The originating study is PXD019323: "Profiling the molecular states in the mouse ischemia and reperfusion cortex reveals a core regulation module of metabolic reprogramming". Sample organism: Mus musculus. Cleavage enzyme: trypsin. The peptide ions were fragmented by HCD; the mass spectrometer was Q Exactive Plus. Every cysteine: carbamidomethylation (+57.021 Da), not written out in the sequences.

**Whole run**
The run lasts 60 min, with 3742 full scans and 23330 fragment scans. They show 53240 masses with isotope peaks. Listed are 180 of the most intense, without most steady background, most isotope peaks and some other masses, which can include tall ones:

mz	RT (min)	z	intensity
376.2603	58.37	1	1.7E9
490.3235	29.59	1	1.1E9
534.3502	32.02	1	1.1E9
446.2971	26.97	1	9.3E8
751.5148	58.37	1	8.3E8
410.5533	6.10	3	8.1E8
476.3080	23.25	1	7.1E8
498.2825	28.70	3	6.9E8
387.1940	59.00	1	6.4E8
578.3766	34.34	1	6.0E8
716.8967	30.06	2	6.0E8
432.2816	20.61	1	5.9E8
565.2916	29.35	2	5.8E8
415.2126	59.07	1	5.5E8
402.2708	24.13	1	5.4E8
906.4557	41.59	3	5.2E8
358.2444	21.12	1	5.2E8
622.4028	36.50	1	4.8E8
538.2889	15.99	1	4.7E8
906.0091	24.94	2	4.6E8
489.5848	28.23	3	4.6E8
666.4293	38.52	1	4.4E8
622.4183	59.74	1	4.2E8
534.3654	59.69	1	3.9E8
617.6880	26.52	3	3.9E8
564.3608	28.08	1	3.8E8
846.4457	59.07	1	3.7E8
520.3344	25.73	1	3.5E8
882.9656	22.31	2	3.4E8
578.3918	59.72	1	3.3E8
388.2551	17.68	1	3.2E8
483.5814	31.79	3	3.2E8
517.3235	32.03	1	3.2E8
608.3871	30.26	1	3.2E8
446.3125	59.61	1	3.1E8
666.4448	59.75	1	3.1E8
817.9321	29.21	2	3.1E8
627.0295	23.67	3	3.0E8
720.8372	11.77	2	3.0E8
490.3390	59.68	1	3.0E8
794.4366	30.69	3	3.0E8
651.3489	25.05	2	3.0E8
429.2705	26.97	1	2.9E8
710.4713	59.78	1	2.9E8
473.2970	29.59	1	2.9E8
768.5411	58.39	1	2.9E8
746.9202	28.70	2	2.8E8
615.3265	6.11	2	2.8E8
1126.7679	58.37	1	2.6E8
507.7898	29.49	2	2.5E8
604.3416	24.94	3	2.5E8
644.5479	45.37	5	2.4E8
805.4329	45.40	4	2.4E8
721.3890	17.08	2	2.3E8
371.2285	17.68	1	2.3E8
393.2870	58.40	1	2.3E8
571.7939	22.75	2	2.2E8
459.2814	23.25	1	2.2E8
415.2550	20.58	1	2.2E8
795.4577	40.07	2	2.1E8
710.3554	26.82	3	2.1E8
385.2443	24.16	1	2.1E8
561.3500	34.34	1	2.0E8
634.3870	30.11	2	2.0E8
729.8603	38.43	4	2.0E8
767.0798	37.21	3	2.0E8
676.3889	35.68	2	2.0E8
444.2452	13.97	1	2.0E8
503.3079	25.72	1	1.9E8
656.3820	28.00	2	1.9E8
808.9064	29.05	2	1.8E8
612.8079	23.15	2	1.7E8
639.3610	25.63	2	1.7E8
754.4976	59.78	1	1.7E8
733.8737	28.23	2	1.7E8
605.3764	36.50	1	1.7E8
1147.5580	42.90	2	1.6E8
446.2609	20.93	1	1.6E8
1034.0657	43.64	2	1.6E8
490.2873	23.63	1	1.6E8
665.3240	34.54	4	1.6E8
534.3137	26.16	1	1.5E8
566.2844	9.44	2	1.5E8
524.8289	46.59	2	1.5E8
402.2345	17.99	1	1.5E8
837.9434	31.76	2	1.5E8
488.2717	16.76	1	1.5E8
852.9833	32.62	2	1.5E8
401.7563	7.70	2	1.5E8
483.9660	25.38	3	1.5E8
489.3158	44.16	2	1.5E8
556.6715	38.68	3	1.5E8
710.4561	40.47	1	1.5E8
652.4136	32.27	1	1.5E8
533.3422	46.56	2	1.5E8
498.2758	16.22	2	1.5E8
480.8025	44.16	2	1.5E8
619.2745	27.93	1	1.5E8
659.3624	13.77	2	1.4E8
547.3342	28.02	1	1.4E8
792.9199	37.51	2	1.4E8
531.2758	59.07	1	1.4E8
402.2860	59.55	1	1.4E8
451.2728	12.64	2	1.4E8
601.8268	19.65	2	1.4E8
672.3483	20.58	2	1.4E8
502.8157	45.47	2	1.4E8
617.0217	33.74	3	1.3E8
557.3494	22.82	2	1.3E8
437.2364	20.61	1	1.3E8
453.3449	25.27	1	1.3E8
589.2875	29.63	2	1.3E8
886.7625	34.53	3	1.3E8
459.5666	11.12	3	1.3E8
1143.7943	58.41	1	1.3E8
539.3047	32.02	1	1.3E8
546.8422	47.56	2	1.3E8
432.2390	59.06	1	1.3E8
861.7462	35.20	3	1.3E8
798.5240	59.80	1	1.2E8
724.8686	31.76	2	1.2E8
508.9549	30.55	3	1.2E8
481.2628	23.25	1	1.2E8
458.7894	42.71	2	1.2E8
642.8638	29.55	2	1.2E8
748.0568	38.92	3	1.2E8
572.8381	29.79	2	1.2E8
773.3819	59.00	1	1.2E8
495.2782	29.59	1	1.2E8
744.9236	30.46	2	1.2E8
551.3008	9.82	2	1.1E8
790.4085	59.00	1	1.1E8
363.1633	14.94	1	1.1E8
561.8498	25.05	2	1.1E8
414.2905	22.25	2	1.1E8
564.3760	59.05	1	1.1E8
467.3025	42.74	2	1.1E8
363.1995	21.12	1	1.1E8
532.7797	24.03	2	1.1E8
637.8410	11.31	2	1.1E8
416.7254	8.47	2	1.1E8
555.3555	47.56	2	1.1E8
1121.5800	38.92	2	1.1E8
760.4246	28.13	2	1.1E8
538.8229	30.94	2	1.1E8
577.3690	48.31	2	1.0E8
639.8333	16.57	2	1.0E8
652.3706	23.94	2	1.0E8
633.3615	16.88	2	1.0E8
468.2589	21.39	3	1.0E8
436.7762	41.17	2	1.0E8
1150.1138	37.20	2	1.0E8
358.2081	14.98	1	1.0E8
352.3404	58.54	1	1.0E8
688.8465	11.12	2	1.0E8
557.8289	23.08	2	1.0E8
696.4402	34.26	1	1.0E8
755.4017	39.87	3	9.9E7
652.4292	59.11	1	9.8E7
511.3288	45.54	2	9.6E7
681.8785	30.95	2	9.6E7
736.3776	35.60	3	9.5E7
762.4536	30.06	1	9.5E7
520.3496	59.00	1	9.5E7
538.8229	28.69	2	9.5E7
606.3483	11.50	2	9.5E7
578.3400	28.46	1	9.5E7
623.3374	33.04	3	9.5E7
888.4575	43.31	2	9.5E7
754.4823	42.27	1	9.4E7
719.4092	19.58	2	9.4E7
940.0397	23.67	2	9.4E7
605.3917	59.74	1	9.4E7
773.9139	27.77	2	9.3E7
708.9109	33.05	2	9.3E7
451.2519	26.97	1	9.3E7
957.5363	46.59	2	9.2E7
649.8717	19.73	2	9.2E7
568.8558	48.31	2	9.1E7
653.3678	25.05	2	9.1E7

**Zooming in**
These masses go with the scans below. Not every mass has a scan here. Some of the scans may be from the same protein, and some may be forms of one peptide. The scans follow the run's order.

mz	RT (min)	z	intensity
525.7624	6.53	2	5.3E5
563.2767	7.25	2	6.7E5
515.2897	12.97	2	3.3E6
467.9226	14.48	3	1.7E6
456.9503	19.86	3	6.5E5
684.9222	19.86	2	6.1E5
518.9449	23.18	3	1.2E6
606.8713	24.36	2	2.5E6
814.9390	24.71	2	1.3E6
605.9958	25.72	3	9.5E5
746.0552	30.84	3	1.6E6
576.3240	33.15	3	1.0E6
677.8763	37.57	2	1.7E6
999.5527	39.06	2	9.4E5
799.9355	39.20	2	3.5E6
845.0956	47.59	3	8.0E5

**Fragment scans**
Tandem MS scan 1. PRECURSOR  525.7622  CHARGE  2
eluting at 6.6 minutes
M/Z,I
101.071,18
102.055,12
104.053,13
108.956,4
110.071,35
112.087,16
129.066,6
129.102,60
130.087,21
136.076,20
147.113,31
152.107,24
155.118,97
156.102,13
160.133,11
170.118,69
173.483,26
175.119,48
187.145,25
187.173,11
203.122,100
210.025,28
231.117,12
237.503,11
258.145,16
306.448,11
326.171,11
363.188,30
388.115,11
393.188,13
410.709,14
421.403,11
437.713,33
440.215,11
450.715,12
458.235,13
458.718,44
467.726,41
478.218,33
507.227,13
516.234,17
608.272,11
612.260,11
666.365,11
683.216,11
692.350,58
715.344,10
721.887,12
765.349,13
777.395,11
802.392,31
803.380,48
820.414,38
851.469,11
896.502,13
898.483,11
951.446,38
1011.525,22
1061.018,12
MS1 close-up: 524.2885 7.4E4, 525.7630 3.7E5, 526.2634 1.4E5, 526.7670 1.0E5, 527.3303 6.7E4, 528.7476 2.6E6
Peak labels: imm(Q) = 101.071, imm(E) = 102.055, imm(M) = 104.053, y1-H2O = 129.102, y1-NH3 = 130.087, y1 = 147.113, a2 = 203.122, b2 = 231.117, y2-H2O = 258.145, y3 = 363.188, y6++ = 410.709, y4 = 478.218, y5 = 692.350, y6-H2O = 802.392, y6-NH3 = 803.380, y6 = 820.414, y7 = 951.446
ID: VMQK[hydroxyisobutyryl]DSEK (confidence 90%)
Protein: 26S proteasome regulatory subunit 8 (Psmc5, P62196)

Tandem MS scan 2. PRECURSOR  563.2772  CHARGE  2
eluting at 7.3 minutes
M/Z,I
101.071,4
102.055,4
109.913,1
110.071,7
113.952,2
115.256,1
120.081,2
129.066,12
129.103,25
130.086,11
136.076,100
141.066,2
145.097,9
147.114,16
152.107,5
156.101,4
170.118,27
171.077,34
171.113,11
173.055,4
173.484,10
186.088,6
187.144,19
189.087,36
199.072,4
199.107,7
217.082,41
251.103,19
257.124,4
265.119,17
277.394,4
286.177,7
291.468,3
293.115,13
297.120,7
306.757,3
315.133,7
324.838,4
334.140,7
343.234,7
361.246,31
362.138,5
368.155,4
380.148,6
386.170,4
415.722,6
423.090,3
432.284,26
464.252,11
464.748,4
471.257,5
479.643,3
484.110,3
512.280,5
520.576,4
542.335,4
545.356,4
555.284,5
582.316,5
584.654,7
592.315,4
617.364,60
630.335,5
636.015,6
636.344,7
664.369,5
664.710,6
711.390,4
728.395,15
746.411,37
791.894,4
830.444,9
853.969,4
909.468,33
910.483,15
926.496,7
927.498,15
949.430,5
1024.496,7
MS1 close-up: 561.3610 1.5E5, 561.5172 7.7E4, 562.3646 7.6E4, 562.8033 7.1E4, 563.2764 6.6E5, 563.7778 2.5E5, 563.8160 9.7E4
Peak labels: imm(Q) = 101.071, imm(E) = 102.055, y1-H2O = 129.103, y1-NH3 = 130.086, imm(Y) = 136.076, y1 = 147.114, int. GQ = 186.088, a2 = 189.087, b2-H2O = 199.072, b2 = 217.082, int. GQA = 257.124, int. YE-CO = 265.119, int. AK[hydroxyisobutyryl] = 286.177, int. YE = 293.115, int. EGQ-H2O = 297.120, int. EGQ = 315.133, y2-H2O = 343.234, y2 = 361.246, b3-H2O = 362.138, b3 = 380.148, int. EGQA = 386.170, y3 = 432.284, int. GQAK[hydroxyisobutyryl] = 471.257, y4-H2O = 542.335, y5 = 617.364, y6-H2O = 728.395, y6 = 746.411, y7 = 909.468, y8 = 1024.496
ID: TDYEGQAK[hydroxyisobutyryl]K (confidence 90%)
Protein: Acylglycerol kinase, mitochondrial (Agk, Q9ESW4)

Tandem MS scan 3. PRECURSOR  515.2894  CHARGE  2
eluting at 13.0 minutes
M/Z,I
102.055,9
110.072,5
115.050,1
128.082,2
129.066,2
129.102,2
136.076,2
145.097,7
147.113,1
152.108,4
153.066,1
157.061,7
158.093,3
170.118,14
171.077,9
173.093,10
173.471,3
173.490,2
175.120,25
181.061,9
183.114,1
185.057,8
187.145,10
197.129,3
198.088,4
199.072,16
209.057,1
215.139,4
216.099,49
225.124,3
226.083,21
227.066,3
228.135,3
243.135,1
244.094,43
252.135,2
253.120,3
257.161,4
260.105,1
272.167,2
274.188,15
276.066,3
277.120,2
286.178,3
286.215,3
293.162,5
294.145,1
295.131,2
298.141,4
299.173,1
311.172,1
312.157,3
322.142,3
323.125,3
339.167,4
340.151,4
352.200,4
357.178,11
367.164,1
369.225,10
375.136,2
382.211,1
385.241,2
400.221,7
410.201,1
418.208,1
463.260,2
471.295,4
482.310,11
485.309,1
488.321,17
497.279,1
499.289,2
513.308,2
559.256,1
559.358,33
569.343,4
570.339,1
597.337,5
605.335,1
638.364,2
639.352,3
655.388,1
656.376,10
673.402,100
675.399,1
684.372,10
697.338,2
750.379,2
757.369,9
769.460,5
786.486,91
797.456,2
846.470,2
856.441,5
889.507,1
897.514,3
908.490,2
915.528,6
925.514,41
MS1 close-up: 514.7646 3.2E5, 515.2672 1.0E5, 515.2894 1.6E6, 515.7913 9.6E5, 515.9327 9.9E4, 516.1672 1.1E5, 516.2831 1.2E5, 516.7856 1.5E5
Peak labels: imm(E) = 102.055, y1-NH3 = 158.093, y1 = 175.120, int. EL-CO = 215.139, a2 = 216.099, int. EL-H2O = 225.124, b2-H2O = 226.083, b2-NH3 = 227.066, int. LN = 228.135, int. EL = 243.135, b2 = 244.094, y2-NH3 = 257.161, y2 = 274.188, int. AK[hydroxyisobutyryl] = 286.178, int. LNA = 299.173, b3-H2O = 339.167, b3-NH3 = 340.151, b3 = 357.178, int. NAK[hydroxyisobutyryl] = 400.221, y3-NH3 = 471.295, y3 = 488.321, int. NAK[hydroxyisobutyryl]V = 499.289, int. LNAK[hydroxyisobutyryl] = 513.308, y4 = 559.358, y5-NH3 = 656.376, y5 = 673.402, y6-NH3 = 769.460, y6 = 786.486, y7-H2O = 897.514, y7 = 915.528
ID: NELNAK[hydroxyisobutyryl]VR (confidence 90%)
Protein: 26S proteasome regulatory subunit 8 (Psmc5, P62196)

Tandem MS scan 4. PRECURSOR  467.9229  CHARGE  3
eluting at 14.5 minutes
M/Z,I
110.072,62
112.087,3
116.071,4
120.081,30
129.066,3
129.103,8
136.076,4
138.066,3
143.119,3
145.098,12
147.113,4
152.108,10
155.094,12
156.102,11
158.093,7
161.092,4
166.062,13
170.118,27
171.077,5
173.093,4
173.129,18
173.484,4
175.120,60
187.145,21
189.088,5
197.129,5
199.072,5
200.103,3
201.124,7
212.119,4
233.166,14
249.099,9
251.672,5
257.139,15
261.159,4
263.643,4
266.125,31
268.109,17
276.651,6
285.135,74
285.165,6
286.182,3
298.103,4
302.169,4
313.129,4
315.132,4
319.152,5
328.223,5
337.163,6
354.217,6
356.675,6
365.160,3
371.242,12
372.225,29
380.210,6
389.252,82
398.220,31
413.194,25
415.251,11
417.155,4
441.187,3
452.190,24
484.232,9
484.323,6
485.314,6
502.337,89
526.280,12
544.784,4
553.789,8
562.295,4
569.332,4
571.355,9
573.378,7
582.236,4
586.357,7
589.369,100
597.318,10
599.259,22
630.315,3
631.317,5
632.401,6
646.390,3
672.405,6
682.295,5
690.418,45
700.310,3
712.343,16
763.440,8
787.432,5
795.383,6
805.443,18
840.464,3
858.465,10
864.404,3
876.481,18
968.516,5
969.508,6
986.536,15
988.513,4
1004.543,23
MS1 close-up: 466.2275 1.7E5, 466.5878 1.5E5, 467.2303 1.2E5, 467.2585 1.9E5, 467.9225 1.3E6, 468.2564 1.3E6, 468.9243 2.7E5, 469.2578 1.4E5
Peak labels: imm(H) = 110.072, imm(R-NH3) = 112.087, imm(F) = 120.081, y1-NH3 = 158.093, int. TS-CO = 161.092, int. TS-H2O = 171.077, int. SL-CO = 173.129, y1 = 175.120, int. TS = 189.088, int. QA = 200.103, int. SL = 201.124, a2 = 233.166, y3++ = 251.672, int. FH-CO = 257.139, b2 = 261.159, b4++ = 263.643, int. HQ = 266.125, int. FH = 285.135, y4-H2O++ = 286.182, int. QAD = 315.132, int. LK[hydroxyisobutyryl] = 328.223, int. HQA = 337.163, b6++ = 356.675, y2-H2O = 371.242, y2-NH3 = 372.225, b3-H2O = 380.210, y2 = 389.252, b3 = 398.220, int. FHQ = 413.194, int. HQAD = 452.190, int. FHQA = 484.232, y3-H2O = 484.323, y3-NH3 = 485.314, y3 = 502.337, b4 = 526.280, y9-H2O++ = 562.295, y4-H2O = 571.355, y4 = 589.369, b5 = 597.318, y5-H2O = 672.405, y5 = 690.418, b6 = 712.343, y6-H2O = 787.432, b7-H2O = 795.383, y6 = 805.443, y7-H2O = 858.465, y7 = 876.481, y8-H2O = 986.536, y8 = 1004.543
ID: IFHQADTSLK[hydroxyisobutyryl]R (confidence 90%)
Protein: Long-chain-fatty-acid--CoA ligase 6 (Acsl6, Q91WC3)

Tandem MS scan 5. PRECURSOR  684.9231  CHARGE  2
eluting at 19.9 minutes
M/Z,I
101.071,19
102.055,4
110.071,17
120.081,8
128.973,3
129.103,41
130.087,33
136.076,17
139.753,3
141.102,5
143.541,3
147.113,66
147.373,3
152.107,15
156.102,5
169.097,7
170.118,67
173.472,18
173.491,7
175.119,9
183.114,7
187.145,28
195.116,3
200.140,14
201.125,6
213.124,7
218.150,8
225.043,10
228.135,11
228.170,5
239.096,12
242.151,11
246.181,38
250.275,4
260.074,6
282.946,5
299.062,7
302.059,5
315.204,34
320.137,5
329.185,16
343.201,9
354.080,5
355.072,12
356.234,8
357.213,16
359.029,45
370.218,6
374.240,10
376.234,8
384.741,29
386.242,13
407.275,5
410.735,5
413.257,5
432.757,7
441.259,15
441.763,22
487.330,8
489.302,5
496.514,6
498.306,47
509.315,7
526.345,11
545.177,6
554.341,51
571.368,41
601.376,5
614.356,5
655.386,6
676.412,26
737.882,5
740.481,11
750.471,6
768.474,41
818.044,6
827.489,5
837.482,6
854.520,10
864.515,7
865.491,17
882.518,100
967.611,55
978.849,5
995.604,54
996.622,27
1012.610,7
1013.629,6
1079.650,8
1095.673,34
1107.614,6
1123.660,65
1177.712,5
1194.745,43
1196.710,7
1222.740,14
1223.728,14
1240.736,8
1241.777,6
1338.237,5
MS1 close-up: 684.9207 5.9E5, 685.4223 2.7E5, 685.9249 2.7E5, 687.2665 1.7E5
Peak labels: imm(Q) = 101.071, y1-H2O = 129.103, y1-NH3 = 130.087, y1 = 147.113, int. NL-CO = 200.140, int. NL = 228.135, y2-H2O = 228.170, int. LQ = 242.151, y2 = 246.181, int. K[hydroxyisobutyryl]N = 329.185, y3-NH3 = 357.213, b3 = 370.218, y3 = 374.240, b6-NH3++ = 376.234, b6++ = 384.741, b7-H2O++ = 432.757, b4 = 441.259, b7++ = 441.763, y4 = 487.330, b8-H2O++ = 489.302, b8++ = 498.306, a5 = 526.345, b5 = 554.341, y5 = 601.376, precursor-NH3++ = 676.412, a6 = 740.481, b6-H2O = 750.471, b6 = 768.474, a7 = 854.520, b7-H2O = 864.515, b7-NH3 = 865.491, b7 = 882.518, a8 = 967.611, b8 = 995.604, a9 = 1095.673, b9 = 1123.660, b10 = 1222.740
ID: RVNALK[hydroxyisobutyryl]NLQVK (confidence 90%)
Protein: Nucleosome assembly protein 1-like 1 (Nap1l1, P28656)

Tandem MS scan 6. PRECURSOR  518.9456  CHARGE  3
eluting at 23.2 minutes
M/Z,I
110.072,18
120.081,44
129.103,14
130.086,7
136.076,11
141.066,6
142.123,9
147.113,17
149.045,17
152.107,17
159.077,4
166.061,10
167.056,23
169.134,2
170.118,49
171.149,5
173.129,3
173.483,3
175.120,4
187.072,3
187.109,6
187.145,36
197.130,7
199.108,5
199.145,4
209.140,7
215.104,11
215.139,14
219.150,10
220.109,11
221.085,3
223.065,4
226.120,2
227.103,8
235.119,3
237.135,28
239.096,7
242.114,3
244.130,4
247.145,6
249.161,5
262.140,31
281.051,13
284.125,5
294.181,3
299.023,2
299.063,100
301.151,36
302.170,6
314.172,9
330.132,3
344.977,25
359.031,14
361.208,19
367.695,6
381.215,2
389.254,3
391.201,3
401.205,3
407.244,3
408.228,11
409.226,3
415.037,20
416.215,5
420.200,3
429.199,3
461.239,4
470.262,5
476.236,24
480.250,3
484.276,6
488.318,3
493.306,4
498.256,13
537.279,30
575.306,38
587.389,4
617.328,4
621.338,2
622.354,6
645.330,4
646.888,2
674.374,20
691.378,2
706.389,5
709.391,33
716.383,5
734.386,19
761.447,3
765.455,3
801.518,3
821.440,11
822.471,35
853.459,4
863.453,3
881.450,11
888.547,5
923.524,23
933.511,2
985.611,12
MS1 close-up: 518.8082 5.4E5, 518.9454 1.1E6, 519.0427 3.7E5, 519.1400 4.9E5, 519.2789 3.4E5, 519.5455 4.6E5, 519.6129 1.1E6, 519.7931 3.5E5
Peak labels: imm(H) = 110.072, imm(F) = 120.081, y1-H2O = 129.103, y1-NH3 = 130.086, y1 = 147.113, a2 = 209.140, b2 = 237.135, y2-H2O = 244.130, y2 = 262.140, int. PEG = 284.125, int. VVD = 314.172, int. DVD = 330.132, y3 = 361.208, b6++ = 367.695, int. EGK[hydroxyisobutyryl] = 401.205, int. VDVD = 429.199, int. FVVD = 461.239, y4 = 476.236, int. PEGK[hydroxyisobutyryl] = 498.256, y5 = 575.306, int. PEGK[hydroxyisobutyryl]F = 645.330, y6 = 674.374, a6 = 706.389, b6-H2O = 716.383, b6 = 734.386, y7 = 821.440, a7 = 853.459, b7-H2O = 863.453, b7 = 881.450
ID: VHPEGK[hydroxyisobutyryl]FVVDVDK (confidence 90%)
Protein: 26S proteasome regulatory subunit 8 (Psmc5, P62196)

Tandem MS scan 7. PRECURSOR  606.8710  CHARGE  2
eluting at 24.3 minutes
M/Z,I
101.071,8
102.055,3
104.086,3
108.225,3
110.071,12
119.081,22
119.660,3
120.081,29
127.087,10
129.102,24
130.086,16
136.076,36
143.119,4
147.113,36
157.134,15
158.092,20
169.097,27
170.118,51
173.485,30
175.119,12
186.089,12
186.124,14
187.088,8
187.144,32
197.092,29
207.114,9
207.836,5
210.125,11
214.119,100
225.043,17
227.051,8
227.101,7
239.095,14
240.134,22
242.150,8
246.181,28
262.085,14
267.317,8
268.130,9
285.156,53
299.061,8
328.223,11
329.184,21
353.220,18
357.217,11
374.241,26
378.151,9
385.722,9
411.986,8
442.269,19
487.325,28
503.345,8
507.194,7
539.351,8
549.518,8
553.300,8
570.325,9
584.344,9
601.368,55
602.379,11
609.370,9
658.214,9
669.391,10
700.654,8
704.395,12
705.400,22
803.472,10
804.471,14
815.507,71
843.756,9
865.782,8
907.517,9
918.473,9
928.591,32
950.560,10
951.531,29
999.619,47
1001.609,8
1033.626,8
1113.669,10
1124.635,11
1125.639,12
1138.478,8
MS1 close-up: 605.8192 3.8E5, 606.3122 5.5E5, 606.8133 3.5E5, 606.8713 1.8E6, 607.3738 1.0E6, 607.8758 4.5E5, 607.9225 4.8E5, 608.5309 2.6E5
Compared with scan 5, the neutral mass is about 156.10 Da lighter. The peaks in common include that scan's y1, y2, y3, y4 and y5. Shifted by that mass: scan 5's b3 to 214.119 (b2 here), b4 to 285.156 (b3 here).
Peak labels: imm(Q) = 101.071, y1-H2O = 129.102, y1-NH3 = 130.086, y1 = 147.113, int. NA-CO = 158.092, int. NA = 186.089, a2 = 186.124, b2-NH3 = 197.092, b2 = 214.119, int. LQ = 242.150, y2 = 246.181, b3-NH3 = 268.130, b3 = 285.156, int. LK[hydroxyisobutyryl] = 328.223, int. K[hydroxyisobutyryl]N = 329.184, y3-NH3 = 357.217, y3 = 374.241, int. LK[hydroxyisobutyryl]N = 442.269, y4 = 487.325, int. K[hydroxyisobutyryl]NLQ = 570.325, y5-NH3 = 584.344, y5 = 601.368, y6 = 815.507, y7 = 928.591, y8 = 999.619, y9 = 1113.669
ID: VNALK[hydroxyisobutyryl]NLQVK (confidence 90%)
Protein: Nucleosome assembly protein 1-like 1 (Nap1l1, P28656)

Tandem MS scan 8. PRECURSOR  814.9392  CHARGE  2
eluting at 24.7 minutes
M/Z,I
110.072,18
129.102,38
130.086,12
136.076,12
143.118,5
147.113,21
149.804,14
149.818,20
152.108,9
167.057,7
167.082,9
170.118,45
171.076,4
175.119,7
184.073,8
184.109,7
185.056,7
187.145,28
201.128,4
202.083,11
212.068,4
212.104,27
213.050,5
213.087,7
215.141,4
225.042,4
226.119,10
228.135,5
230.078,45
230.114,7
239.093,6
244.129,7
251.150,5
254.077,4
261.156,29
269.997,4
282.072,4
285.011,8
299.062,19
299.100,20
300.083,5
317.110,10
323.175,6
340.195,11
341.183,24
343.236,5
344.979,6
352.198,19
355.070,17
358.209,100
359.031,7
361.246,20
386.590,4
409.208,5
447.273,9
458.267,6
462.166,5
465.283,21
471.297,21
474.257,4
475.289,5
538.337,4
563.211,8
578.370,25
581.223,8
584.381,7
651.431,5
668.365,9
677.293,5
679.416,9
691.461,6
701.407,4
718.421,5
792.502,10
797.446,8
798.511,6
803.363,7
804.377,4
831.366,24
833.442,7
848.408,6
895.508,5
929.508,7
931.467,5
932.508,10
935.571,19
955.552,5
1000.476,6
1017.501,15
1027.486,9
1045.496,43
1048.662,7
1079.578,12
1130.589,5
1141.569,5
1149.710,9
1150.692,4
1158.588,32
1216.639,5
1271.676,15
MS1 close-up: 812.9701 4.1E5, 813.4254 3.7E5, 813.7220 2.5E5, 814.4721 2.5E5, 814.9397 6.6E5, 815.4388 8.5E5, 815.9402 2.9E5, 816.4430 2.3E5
Peak labels: imm(H) = 110.072, y1-H2O = 129.102, y1-NH3 = 130.086, imm(Y) = 136.076, y1 = 147.113, int. PN-CO = 184.109, int. TL-CO = 187.145, a2 = 202.083, b2-H2O = 212.068, int. PN = 212.104, b2-NH3 = 213.050, int. TL = 215.141, b2 = 230.078, y2-NH3 = 244.129, int. LH = 251.150, y2 = 261.156, b3-H2O = 299.100, b3-NH3 = 300.083, b3 = 317.110, y3-NH3 = 341.183, int. HK[hydroxyisobutyryl] = 352.198, y3 = 358.209, b4-H2O = 462.166, int. LHK[hydroxyisobutyryl] = 465.283, y4 = 471.297, b5-H2O = 563.211, int. LHK[hydroxyisobutyryl]I = 578.370, b5 = 581.223, y5 = 584.381, y6 = 798.511, b7 = 831.366, y7 = 935.571, a8 = 1017.501, b8-H2O = 1027.486, b8 = 1045.496, y8 = 1048.662, a9 = 1130.589, b9-NH3 = 1141.569, y9 = 1149.710, b9 = 1158.588, b10 = 1271.676
ID: NDSYTLHK[hydroxyisobutyryl]ILPNK (confidence 90%)
Protein: 26S proteasome regulatory subunit 8 (Psmc5, P62196)

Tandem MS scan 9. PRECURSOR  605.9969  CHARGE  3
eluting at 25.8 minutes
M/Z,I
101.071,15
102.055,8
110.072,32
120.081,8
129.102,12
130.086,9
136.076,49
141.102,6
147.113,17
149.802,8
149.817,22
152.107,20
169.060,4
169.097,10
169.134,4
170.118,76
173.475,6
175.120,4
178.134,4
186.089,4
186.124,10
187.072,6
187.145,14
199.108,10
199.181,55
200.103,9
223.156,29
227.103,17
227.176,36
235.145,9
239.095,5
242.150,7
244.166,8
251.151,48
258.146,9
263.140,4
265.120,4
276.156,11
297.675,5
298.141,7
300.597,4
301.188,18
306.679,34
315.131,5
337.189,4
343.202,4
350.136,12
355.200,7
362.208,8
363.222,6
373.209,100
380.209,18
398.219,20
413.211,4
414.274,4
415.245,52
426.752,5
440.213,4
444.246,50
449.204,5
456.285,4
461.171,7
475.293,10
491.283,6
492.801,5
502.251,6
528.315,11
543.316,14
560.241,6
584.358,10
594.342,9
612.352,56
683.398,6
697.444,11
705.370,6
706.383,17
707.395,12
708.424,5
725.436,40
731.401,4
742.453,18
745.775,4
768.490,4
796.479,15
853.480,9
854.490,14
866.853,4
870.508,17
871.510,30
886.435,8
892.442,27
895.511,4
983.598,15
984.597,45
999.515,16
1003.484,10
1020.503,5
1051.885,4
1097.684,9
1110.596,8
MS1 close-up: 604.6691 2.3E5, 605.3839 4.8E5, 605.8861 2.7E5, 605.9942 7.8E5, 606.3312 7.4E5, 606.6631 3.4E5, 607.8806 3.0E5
Peak labels: imm(Q) = 101.071, imm(E) = 102.055, imm(H) = 110.072, imm(F) = 120.081, y1-H2O = 129.102, y1-NH3 = 130.086, imm(Y) = 136.076, int. AP-CO = 141.102, y1 = 147.113, int. GE-H2O = 169.060, int. AP = 169.097, int. QG = 186.089, int. GE = 187.072, int. PE-CO = 199.108, int. AQ = 200.103, a2 = 223.156, int. PE = 227.103, int. YV-CO = 235.145, b2 = 251.151, y2-H2O = 258.146, int. YV = 263.140, y2 = 276.156, b4-H2O++ = 297.675, int. APE = 298.141, b4++ = 306.679, int. QGE = 315.131, int. GEY = 350.136, y3-H2O = 355.200, int. FK[hydroxyisobutyryl] = 362.208, b5++ = 363.222, y3 = 373.209, b3-H2O = 380.209, b3 = 398.219, y4 = 444.246, int. GEYV = 449.204, int. IFK[hydroxyisobutyryl] = 475.293, b8++ = 491.283, y5 = 543.316, a4 = 584.358, b4-H2O = 594.342, b4 = 612.352, a5 = 697.444, y6 = 706.383, b5 = 725.436, b6 = 796.479, y8 = 892.442, y9-NH3 = 1003.484, y9 = 1020.503, b9 = 1110.596
ID: HIFK[hydroxyisobutyryl]LAQGEYVAPEK (confidence 90%)
Protein: Long-chain-fatty-acid--CoA ligase 6 (Acsl6, Q91WC3)

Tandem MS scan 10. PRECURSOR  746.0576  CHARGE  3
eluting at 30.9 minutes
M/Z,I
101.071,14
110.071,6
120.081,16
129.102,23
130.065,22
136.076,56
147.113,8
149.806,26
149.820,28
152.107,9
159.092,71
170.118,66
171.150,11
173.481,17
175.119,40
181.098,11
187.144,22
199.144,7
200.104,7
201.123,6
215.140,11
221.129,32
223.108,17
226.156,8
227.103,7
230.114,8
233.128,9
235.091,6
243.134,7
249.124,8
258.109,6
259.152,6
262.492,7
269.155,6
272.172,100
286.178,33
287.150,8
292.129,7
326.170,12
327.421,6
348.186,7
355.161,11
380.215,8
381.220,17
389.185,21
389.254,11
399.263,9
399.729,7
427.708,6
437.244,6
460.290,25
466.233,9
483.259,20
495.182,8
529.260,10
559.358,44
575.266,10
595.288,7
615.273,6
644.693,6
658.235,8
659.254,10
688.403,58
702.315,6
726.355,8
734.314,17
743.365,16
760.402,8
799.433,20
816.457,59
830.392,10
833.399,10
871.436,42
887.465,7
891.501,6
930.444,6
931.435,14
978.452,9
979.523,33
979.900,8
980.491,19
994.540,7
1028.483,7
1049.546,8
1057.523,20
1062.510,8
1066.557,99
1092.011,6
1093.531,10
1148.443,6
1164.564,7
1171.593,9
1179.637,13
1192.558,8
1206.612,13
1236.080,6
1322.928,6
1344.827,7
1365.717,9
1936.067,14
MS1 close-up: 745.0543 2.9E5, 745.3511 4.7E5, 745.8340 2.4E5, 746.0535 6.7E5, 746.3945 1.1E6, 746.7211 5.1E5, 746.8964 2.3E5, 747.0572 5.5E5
Peak labels: imm(Q) = 101.071, imm(Y) = 136.076, imm(W) = 159.092, y1 = 175.119, int. LS = 201.123, b2 = 226.156, int. PE = 227.103, int. EQ-CO = 230.114, b4-H2O++ = 233.128, int. EQ = 258.109, int. AK[hydroxyisobutyryl] = 286.178, int. YQ = 292.129, int. PEQ = 355.161, int. QPY = 389.185, y2 = 389.254, y6-H2O++ = 399.729, b7-NH3++ = 427.708, y3 = 460.290, b4-NH3 = 466.233, b4 = 483.259, b8++ = 529.260, y4 = 559.358, int. PYQW = 575.266, y5 = 688.403, b6-NH3 = 726.355, b6 = 743.365, y6-NH3 = 799.433, y6 = 816.457, b13-H2O++ = 830.392, b7 = 871.436, y7 = 979.523, b8 = 1057.523, y8 = 1066.557, y9 = 1179.637, y10 = 1365.717
ID: KPEQPYQWLSYQEVAK[hydroxyisobutyryl]R (confidence 90%)
Protein: Long-chain-fatty-acid--CoA ligase 6 (Acsl6, Q91WC3)

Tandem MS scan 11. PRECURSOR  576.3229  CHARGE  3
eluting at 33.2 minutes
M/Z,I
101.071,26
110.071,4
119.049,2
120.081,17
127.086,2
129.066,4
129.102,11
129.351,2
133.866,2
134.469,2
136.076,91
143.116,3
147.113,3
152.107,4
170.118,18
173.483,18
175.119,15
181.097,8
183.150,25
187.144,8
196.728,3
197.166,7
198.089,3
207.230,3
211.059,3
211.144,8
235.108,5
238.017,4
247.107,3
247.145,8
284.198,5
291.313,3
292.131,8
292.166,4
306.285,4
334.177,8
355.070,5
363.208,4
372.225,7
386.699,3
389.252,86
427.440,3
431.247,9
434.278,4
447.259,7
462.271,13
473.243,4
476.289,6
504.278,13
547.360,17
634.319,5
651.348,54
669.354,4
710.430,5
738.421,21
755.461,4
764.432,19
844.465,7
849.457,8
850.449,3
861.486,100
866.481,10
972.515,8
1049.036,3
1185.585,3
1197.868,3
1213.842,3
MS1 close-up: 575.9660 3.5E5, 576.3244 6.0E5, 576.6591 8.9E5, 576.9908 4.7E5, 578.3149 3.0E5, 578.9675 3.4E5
Peak labels: imm(Q) = 101.071, imm(F) = 120.081, imm(Y) = 136.076, y1 = 175.119, int. PL-CO = 183.150, int. PL = 211.144, int. YA = 235.108, int. AVL = 284.198, int. YQ = 292.131, b2 = 292.166, int. YAV = 334.177, b3 = 363.208, y2-NH3 = 372.225, y2 = 389.252, y6++ = 431.247, a4 = 434.278, int. YAVL = 447.259, b4 = 462.271, int. PLFD = 473.243, y3 = 504.278, y4-NH3 = 634.319, y4 = 651.348, a6 = 710.430, b6 = 738.421, y5 = 764.432, y6-NH3 = 844.465, b7-NH3 = 849.457, y6 = 861.486, b7 = 866.481, y7-NH3 = 972.515
ID: KYAVLYQPLFDK[hydroxyisobutyryl]R (confidence 90%)
Protein: Nucleosome assembly protein 1-like 1 (Nap1l1, P28656)

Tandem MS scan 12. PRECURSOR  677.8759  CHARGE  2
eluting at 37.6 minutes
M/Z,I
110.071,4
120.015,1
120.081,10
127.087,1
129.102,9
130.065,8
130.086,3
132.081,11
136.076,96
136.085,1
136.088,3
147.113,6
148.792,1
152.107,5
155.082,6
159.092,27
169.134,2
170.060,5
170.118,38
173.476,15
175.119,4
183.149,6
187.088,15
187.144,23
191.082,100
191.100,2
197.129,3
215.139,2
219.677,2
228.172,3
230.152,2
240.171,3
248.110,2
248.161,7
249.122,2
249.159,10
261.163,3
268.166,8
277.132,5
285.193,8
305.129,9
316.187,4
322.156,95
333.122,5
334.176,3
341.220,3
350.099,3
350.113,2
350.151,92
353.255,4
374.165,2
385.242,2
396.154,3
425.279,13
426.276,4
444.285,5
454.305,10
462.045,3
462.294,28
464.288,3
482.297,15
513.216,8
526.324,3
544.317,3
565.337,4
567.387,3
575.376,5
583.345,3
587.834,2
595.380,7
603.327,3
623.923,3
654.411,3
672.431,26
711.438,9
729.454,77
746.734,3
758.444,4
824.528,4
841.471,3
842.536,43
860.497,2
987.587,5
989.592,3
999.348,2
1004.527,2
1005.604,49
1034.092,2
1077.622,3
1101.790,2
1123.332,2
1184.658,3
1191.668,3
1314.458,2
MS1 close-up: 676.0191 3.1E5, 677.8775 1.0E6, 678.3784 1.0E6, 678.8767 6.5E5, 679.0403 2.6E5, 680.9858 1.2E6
Peak labels: int. GP-CO = 127.087, y1-H2O = 129.102, y1-NH3 = 130.086, imm(Y) = 136.076, y1 = 147.113, int. GP = 155.082, imm(W) = 159.092, y2-H2O = 230.152, y2 = 248.161, int. LGP = 268.166, int. K[hydroxyisobutyryl]T = 316.187, a2 = 322.156, int. YLG = 334.176, b2 = 350.151, int. PLK[hydroxyisobutyryl] = 425.279, y3-H2O = 444.285, y3 = 462.294, int. GPLK[hydroxyisobutyryl] = 482.297, b3 = 513.216, int. PLK[hydroxyisobutyryl]T = 526.324, y4 = 575.376, y9-NH3++ = 587.834, y5 = 672.431, y6-H2O = 711.438, y6 = 729.454, y7-H2O = 824.528, y7 = 842.536, y8-H2O = 987.587, y8 = 1005.604
ID: YWYLGPLK[hydroxyisobutyryl]TK (confidence 90%)
Protein: Acylglycerol kinase, mitochondrial (Agk, Q9ESW4)

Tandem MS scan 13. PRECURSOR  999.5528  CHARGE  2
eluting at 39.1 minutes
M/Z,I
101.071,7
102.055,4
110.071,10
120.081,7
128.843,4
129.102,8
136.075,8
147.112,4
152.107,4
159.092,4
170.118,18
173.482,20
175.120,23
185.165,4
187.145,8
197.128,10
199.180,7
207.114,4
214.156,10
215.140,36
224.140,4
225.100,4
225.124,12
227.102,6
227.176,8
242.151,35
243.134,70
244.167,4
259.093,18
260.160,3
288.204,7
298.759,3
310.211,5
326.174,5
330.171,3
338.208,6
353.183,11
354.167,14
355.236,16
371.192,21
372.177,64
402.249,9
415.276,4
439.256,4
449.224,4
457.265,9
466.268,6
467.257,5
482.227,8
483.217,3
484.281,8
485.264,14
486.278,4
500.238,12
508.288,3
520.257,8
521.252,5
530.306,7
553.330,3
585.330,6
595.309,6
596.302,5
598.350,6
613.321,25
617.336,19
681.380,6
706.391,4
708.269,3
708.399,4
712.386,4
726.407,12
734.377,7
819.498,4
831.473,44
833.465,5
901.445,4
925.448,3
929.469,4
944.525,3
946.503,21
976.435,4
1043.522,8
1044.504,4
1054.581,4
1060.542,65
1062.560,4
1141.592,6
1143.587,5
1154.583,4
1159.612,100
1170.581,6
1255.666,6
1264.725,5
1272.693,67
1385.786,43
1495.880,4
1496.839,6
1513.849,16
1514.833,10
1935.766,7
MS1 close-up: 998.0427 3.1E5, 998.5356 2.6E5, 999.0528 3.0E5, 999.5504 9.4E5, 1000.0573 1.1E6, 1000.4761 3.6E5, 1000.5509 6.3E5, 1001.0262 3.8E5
Peak labels: imm(Q) = 101.071, imm(E) = 102.055, y1 = 175.120, int. LI-CO = 199.180, int. LQ-CO = 214.156, a2 = 215.140, b2-H2O = 225.124, int. LI = 227.176, int. LQ = 242.151, b2 = 243.134, int. EE = 259.093, y2 = 288.204, int. ELQ-H2O = 353.183, b3-H2O = 354.167, int. LQL = 355.236, int. ELQ = 371.192, b3 = 372.177, y3 = 402.249, a4 = 457.265, b4-H2O = 467.257, int. ELQL = 484.281, b4 = 485.264, int. EELQ = 500.238, y4 = 530.306, a5 = 585.330, b5-H2O = 595.309, b5-NH3 = 596.302, b5 = 613.321, y5 = 617.336, b6-H2O = 708.399, b6 = 726.407, y6 = 831.473, y7-NH3 = 929.469, y7 = 946.503, y8-NH3 = 1043.522, y8 = 1060.542, y9-H2O = 1141.592, y9 = 1159.612, y10-NH3 = 1255.666, y10 = 1272.693, y11 = 1385.786, y12 = 1513.849
ID: IEELQLIVNDK[hydroxyisobutyryl]SQNLR (confidence 90%)
Protein: 26S proteasome regulatory subunit 8 (Psmc5, P62196)

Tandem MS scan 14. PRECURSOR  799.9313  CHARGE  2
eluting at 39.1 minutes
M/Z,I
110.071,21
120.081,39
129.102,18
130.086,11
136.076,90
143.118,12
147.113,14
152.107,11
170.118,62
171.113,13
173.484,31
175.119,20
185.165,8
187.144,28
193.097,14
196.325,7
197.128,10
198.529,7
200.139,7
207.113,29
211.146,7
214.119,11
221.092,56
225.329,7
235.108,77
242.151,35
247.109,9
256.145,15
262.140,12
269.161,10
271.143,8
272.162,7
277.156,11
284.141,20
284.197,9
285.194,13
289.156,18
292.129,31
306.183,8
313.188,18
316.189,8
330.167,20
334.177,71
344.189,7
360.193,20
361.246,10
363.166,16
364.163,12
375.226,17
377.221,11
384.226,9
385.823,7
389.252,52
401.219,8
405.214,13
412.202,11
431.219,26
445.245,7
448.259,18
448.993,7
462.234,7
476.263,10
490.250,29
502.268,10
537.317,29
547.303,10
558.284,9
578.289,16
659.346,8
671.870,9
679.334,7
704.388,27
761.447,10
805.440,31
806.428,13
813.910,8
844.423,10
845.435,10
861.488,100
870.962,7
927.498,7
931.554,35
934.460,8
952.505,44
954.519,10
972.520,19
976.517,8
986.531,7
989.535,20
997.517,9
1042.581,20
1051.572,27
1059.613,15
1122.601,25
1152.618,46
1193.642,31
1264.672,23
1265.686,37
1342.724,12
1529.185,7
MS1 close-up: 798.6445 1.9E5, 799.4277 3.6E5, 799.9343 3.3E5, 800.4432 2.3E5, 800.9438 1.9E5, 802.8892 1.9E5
Compared with scan 11, this peptide measures about 128.10 Da lighter. Shared peaks include that scan's y1, y2 and y6. Moved by the same mass: scan 11's b3 to 235.108 (b2 here), b4 to 334.177 (b3 here).
Peak labels: imm(F) = 120.081, imm(Y) = 136.076, y1 = 175.119, a2 = 207.113, b2 = 235.108, int. AVL = 284.197, a3 = 306.183, b3 = 334.177, y2 = 389.252, int. LYQ = 405.214, int. LYQP = 502.268, y6 = 861.488, y7-NH3 = 972.520, y7 = 989.535, y8 = 1152.618, y9 = 1265.686
ID: YAVLYQPLFDK[hydroxyisobutyryl]R (confidence 90%)
Protein: Nucleosome assembly protein 1-like 1 (Nap1l1, P28656)

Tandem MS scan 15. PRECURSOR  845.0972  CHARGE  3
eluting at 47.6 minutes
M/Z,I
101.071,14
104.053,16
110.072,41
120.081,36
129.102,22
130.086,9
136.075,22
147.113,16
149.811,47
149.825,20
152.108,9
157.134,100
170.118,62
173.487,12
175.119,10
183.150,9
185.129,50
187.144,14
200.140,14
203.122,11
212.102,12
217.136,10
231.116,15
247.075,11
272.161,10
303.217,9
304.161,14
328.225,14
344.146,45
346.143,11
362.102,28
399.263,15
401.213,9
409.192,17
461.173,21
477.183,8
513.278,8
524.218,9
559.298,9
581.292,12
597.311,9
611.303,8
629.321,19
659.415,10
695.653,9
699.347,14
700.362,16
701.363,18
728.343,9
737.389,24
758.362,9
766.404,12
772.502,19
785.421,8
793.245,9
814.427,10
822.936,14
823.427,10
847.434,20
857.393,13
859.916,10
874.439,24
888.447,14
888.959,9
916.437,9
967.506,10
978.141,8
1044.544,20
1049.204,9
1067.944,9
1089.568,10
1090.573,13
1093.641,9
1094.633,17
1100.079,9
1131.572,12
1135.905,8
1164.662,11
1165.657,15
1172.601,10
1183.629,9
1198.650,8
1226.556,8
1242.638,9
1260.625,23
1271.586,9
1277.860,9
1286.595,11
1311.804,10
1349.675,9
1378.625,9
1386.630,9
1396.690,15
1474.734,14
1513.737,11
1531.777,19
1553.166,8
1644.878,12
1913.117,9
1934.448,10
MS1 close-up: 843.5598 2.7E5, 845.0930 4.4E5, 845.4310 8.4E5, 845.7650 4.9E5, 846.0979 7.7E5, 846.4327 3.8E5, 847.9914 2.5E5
Peak labels: imm(Q) = 101.071, imm(M) = 104.053, imm(H) = 110.072, imm(F) = 120.081, y1-H2O = 129.102, y1-NH3 = 130.086, y1 = 147.113, a2 = 157.134, b2 = 185.129, int. LDD = 344.146, int. DMV = 346.143, int. DDM = 362.102, int. DDMV = 461.173, int. DMVM = 477.183, y6 = 737.389, b7 = 758.362, y13++ = 766.404, y14-NH3++ = 814.427, y14++ = 822.936, y7 = 874.439, y15++ = 888.447, y9 = 1044.544, y10 = 1131.572, y11 = 1260.625, y12 = 1474.734, y13-H2O = 1513.737, y13 = 1531.777, y14 = 1644.878
ID: AILDDMVMLGK[hydroxyisobutyryl]ESGLHSFEQVK (confidence 90%)
Protein: Long-chain-fatty-acid--CoA ligase 6 (Acsl6, Q91WC3)

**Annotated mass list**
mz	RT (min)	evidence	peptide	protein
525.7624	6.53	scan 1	VMQK[hydroxyisobutyryl]DSEK	Psmc5
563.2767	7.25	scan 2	TDYEGQAK[hydroxyisobutyryl]K	Agk
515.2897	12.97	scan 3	NELNAK[hydroxyisobutyryl]VR	Psmc5
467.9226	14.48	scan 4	IFHQADTSLK[hydroxyisobutyryl]R	Acsl6
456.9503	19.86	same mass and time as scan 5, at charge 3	RVNALK[hydroxyisobutyryl]NLQVK	Nap1l1
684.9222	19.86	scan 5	RVNALK[hydroxyisobutyryl]NLQVK	Nap1l1
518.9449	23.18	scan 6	VHPEGK[hydroxyisobutyryl]FVVDVDK	Psmc5
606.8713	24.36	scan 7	VNALK[hydroxyisobutyryl]NLQVK	Nap1l1
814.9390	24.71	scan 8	NDSYTLHK[hydroxyisobutyryl]ILPNK	Psmc5
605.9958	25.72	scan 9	HIFK[hydroxyisobutyryl]LAQGEYVAPEK	Acsl6
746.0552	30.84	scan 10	KPEQPYQWLSYQEVAK[hydroxyisobutyryl]R	Acsl6
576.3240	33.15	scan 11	KYAVLYQPLFDK[hydroxyisobutyryl]R	Nap1l1
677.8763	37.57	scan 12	YWYLGPLK[hydroxyisobutyryl]TK	Agk
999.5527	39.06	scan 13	IEELQLIVNDK[hydroxyisobutyryl]SQNLR	Psmc5
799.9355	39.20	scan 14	YAVLYQPLFDK[hydroxyisobutyryl]R	Nap1l1
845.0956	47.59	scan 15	AILDDMVMLGK[hydroxyisobutyryl]ESGLHSFEQVK	Acsl6

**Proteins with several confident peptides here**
- Scans 1, 3, 6, 8 and 13: 5 peptides of 26S proteasome regulatory subunit 8 (Psmc5, P62196). These scans cover residues 28-43, 50-57, 89-101, 118-130 and 390-397 of its 406 residues.
- Scans 2 and 12: 2 peptides of Acylglycerol kinase, mitochondrial (Agk, Q9ESW4). These scans cover residues 100-108 and 224-233 of its 421 residues.
- Scans 4, 9, 10 and 15: 4 peptides of Long-chain-fatty-acid--CoA ligase 6 (Acsl6, Q91WC3). These scans cover residues 113-129, 377-387, 558-572 and 633-654 of its 697 residues.
- Scans 5, 7, 11 and 14: 4 peptides of Nucleosome assembly protein 1-like 1 (Nap1l1, P28656). These scans cover residues 77-87 and 105-117 of its 391 residues.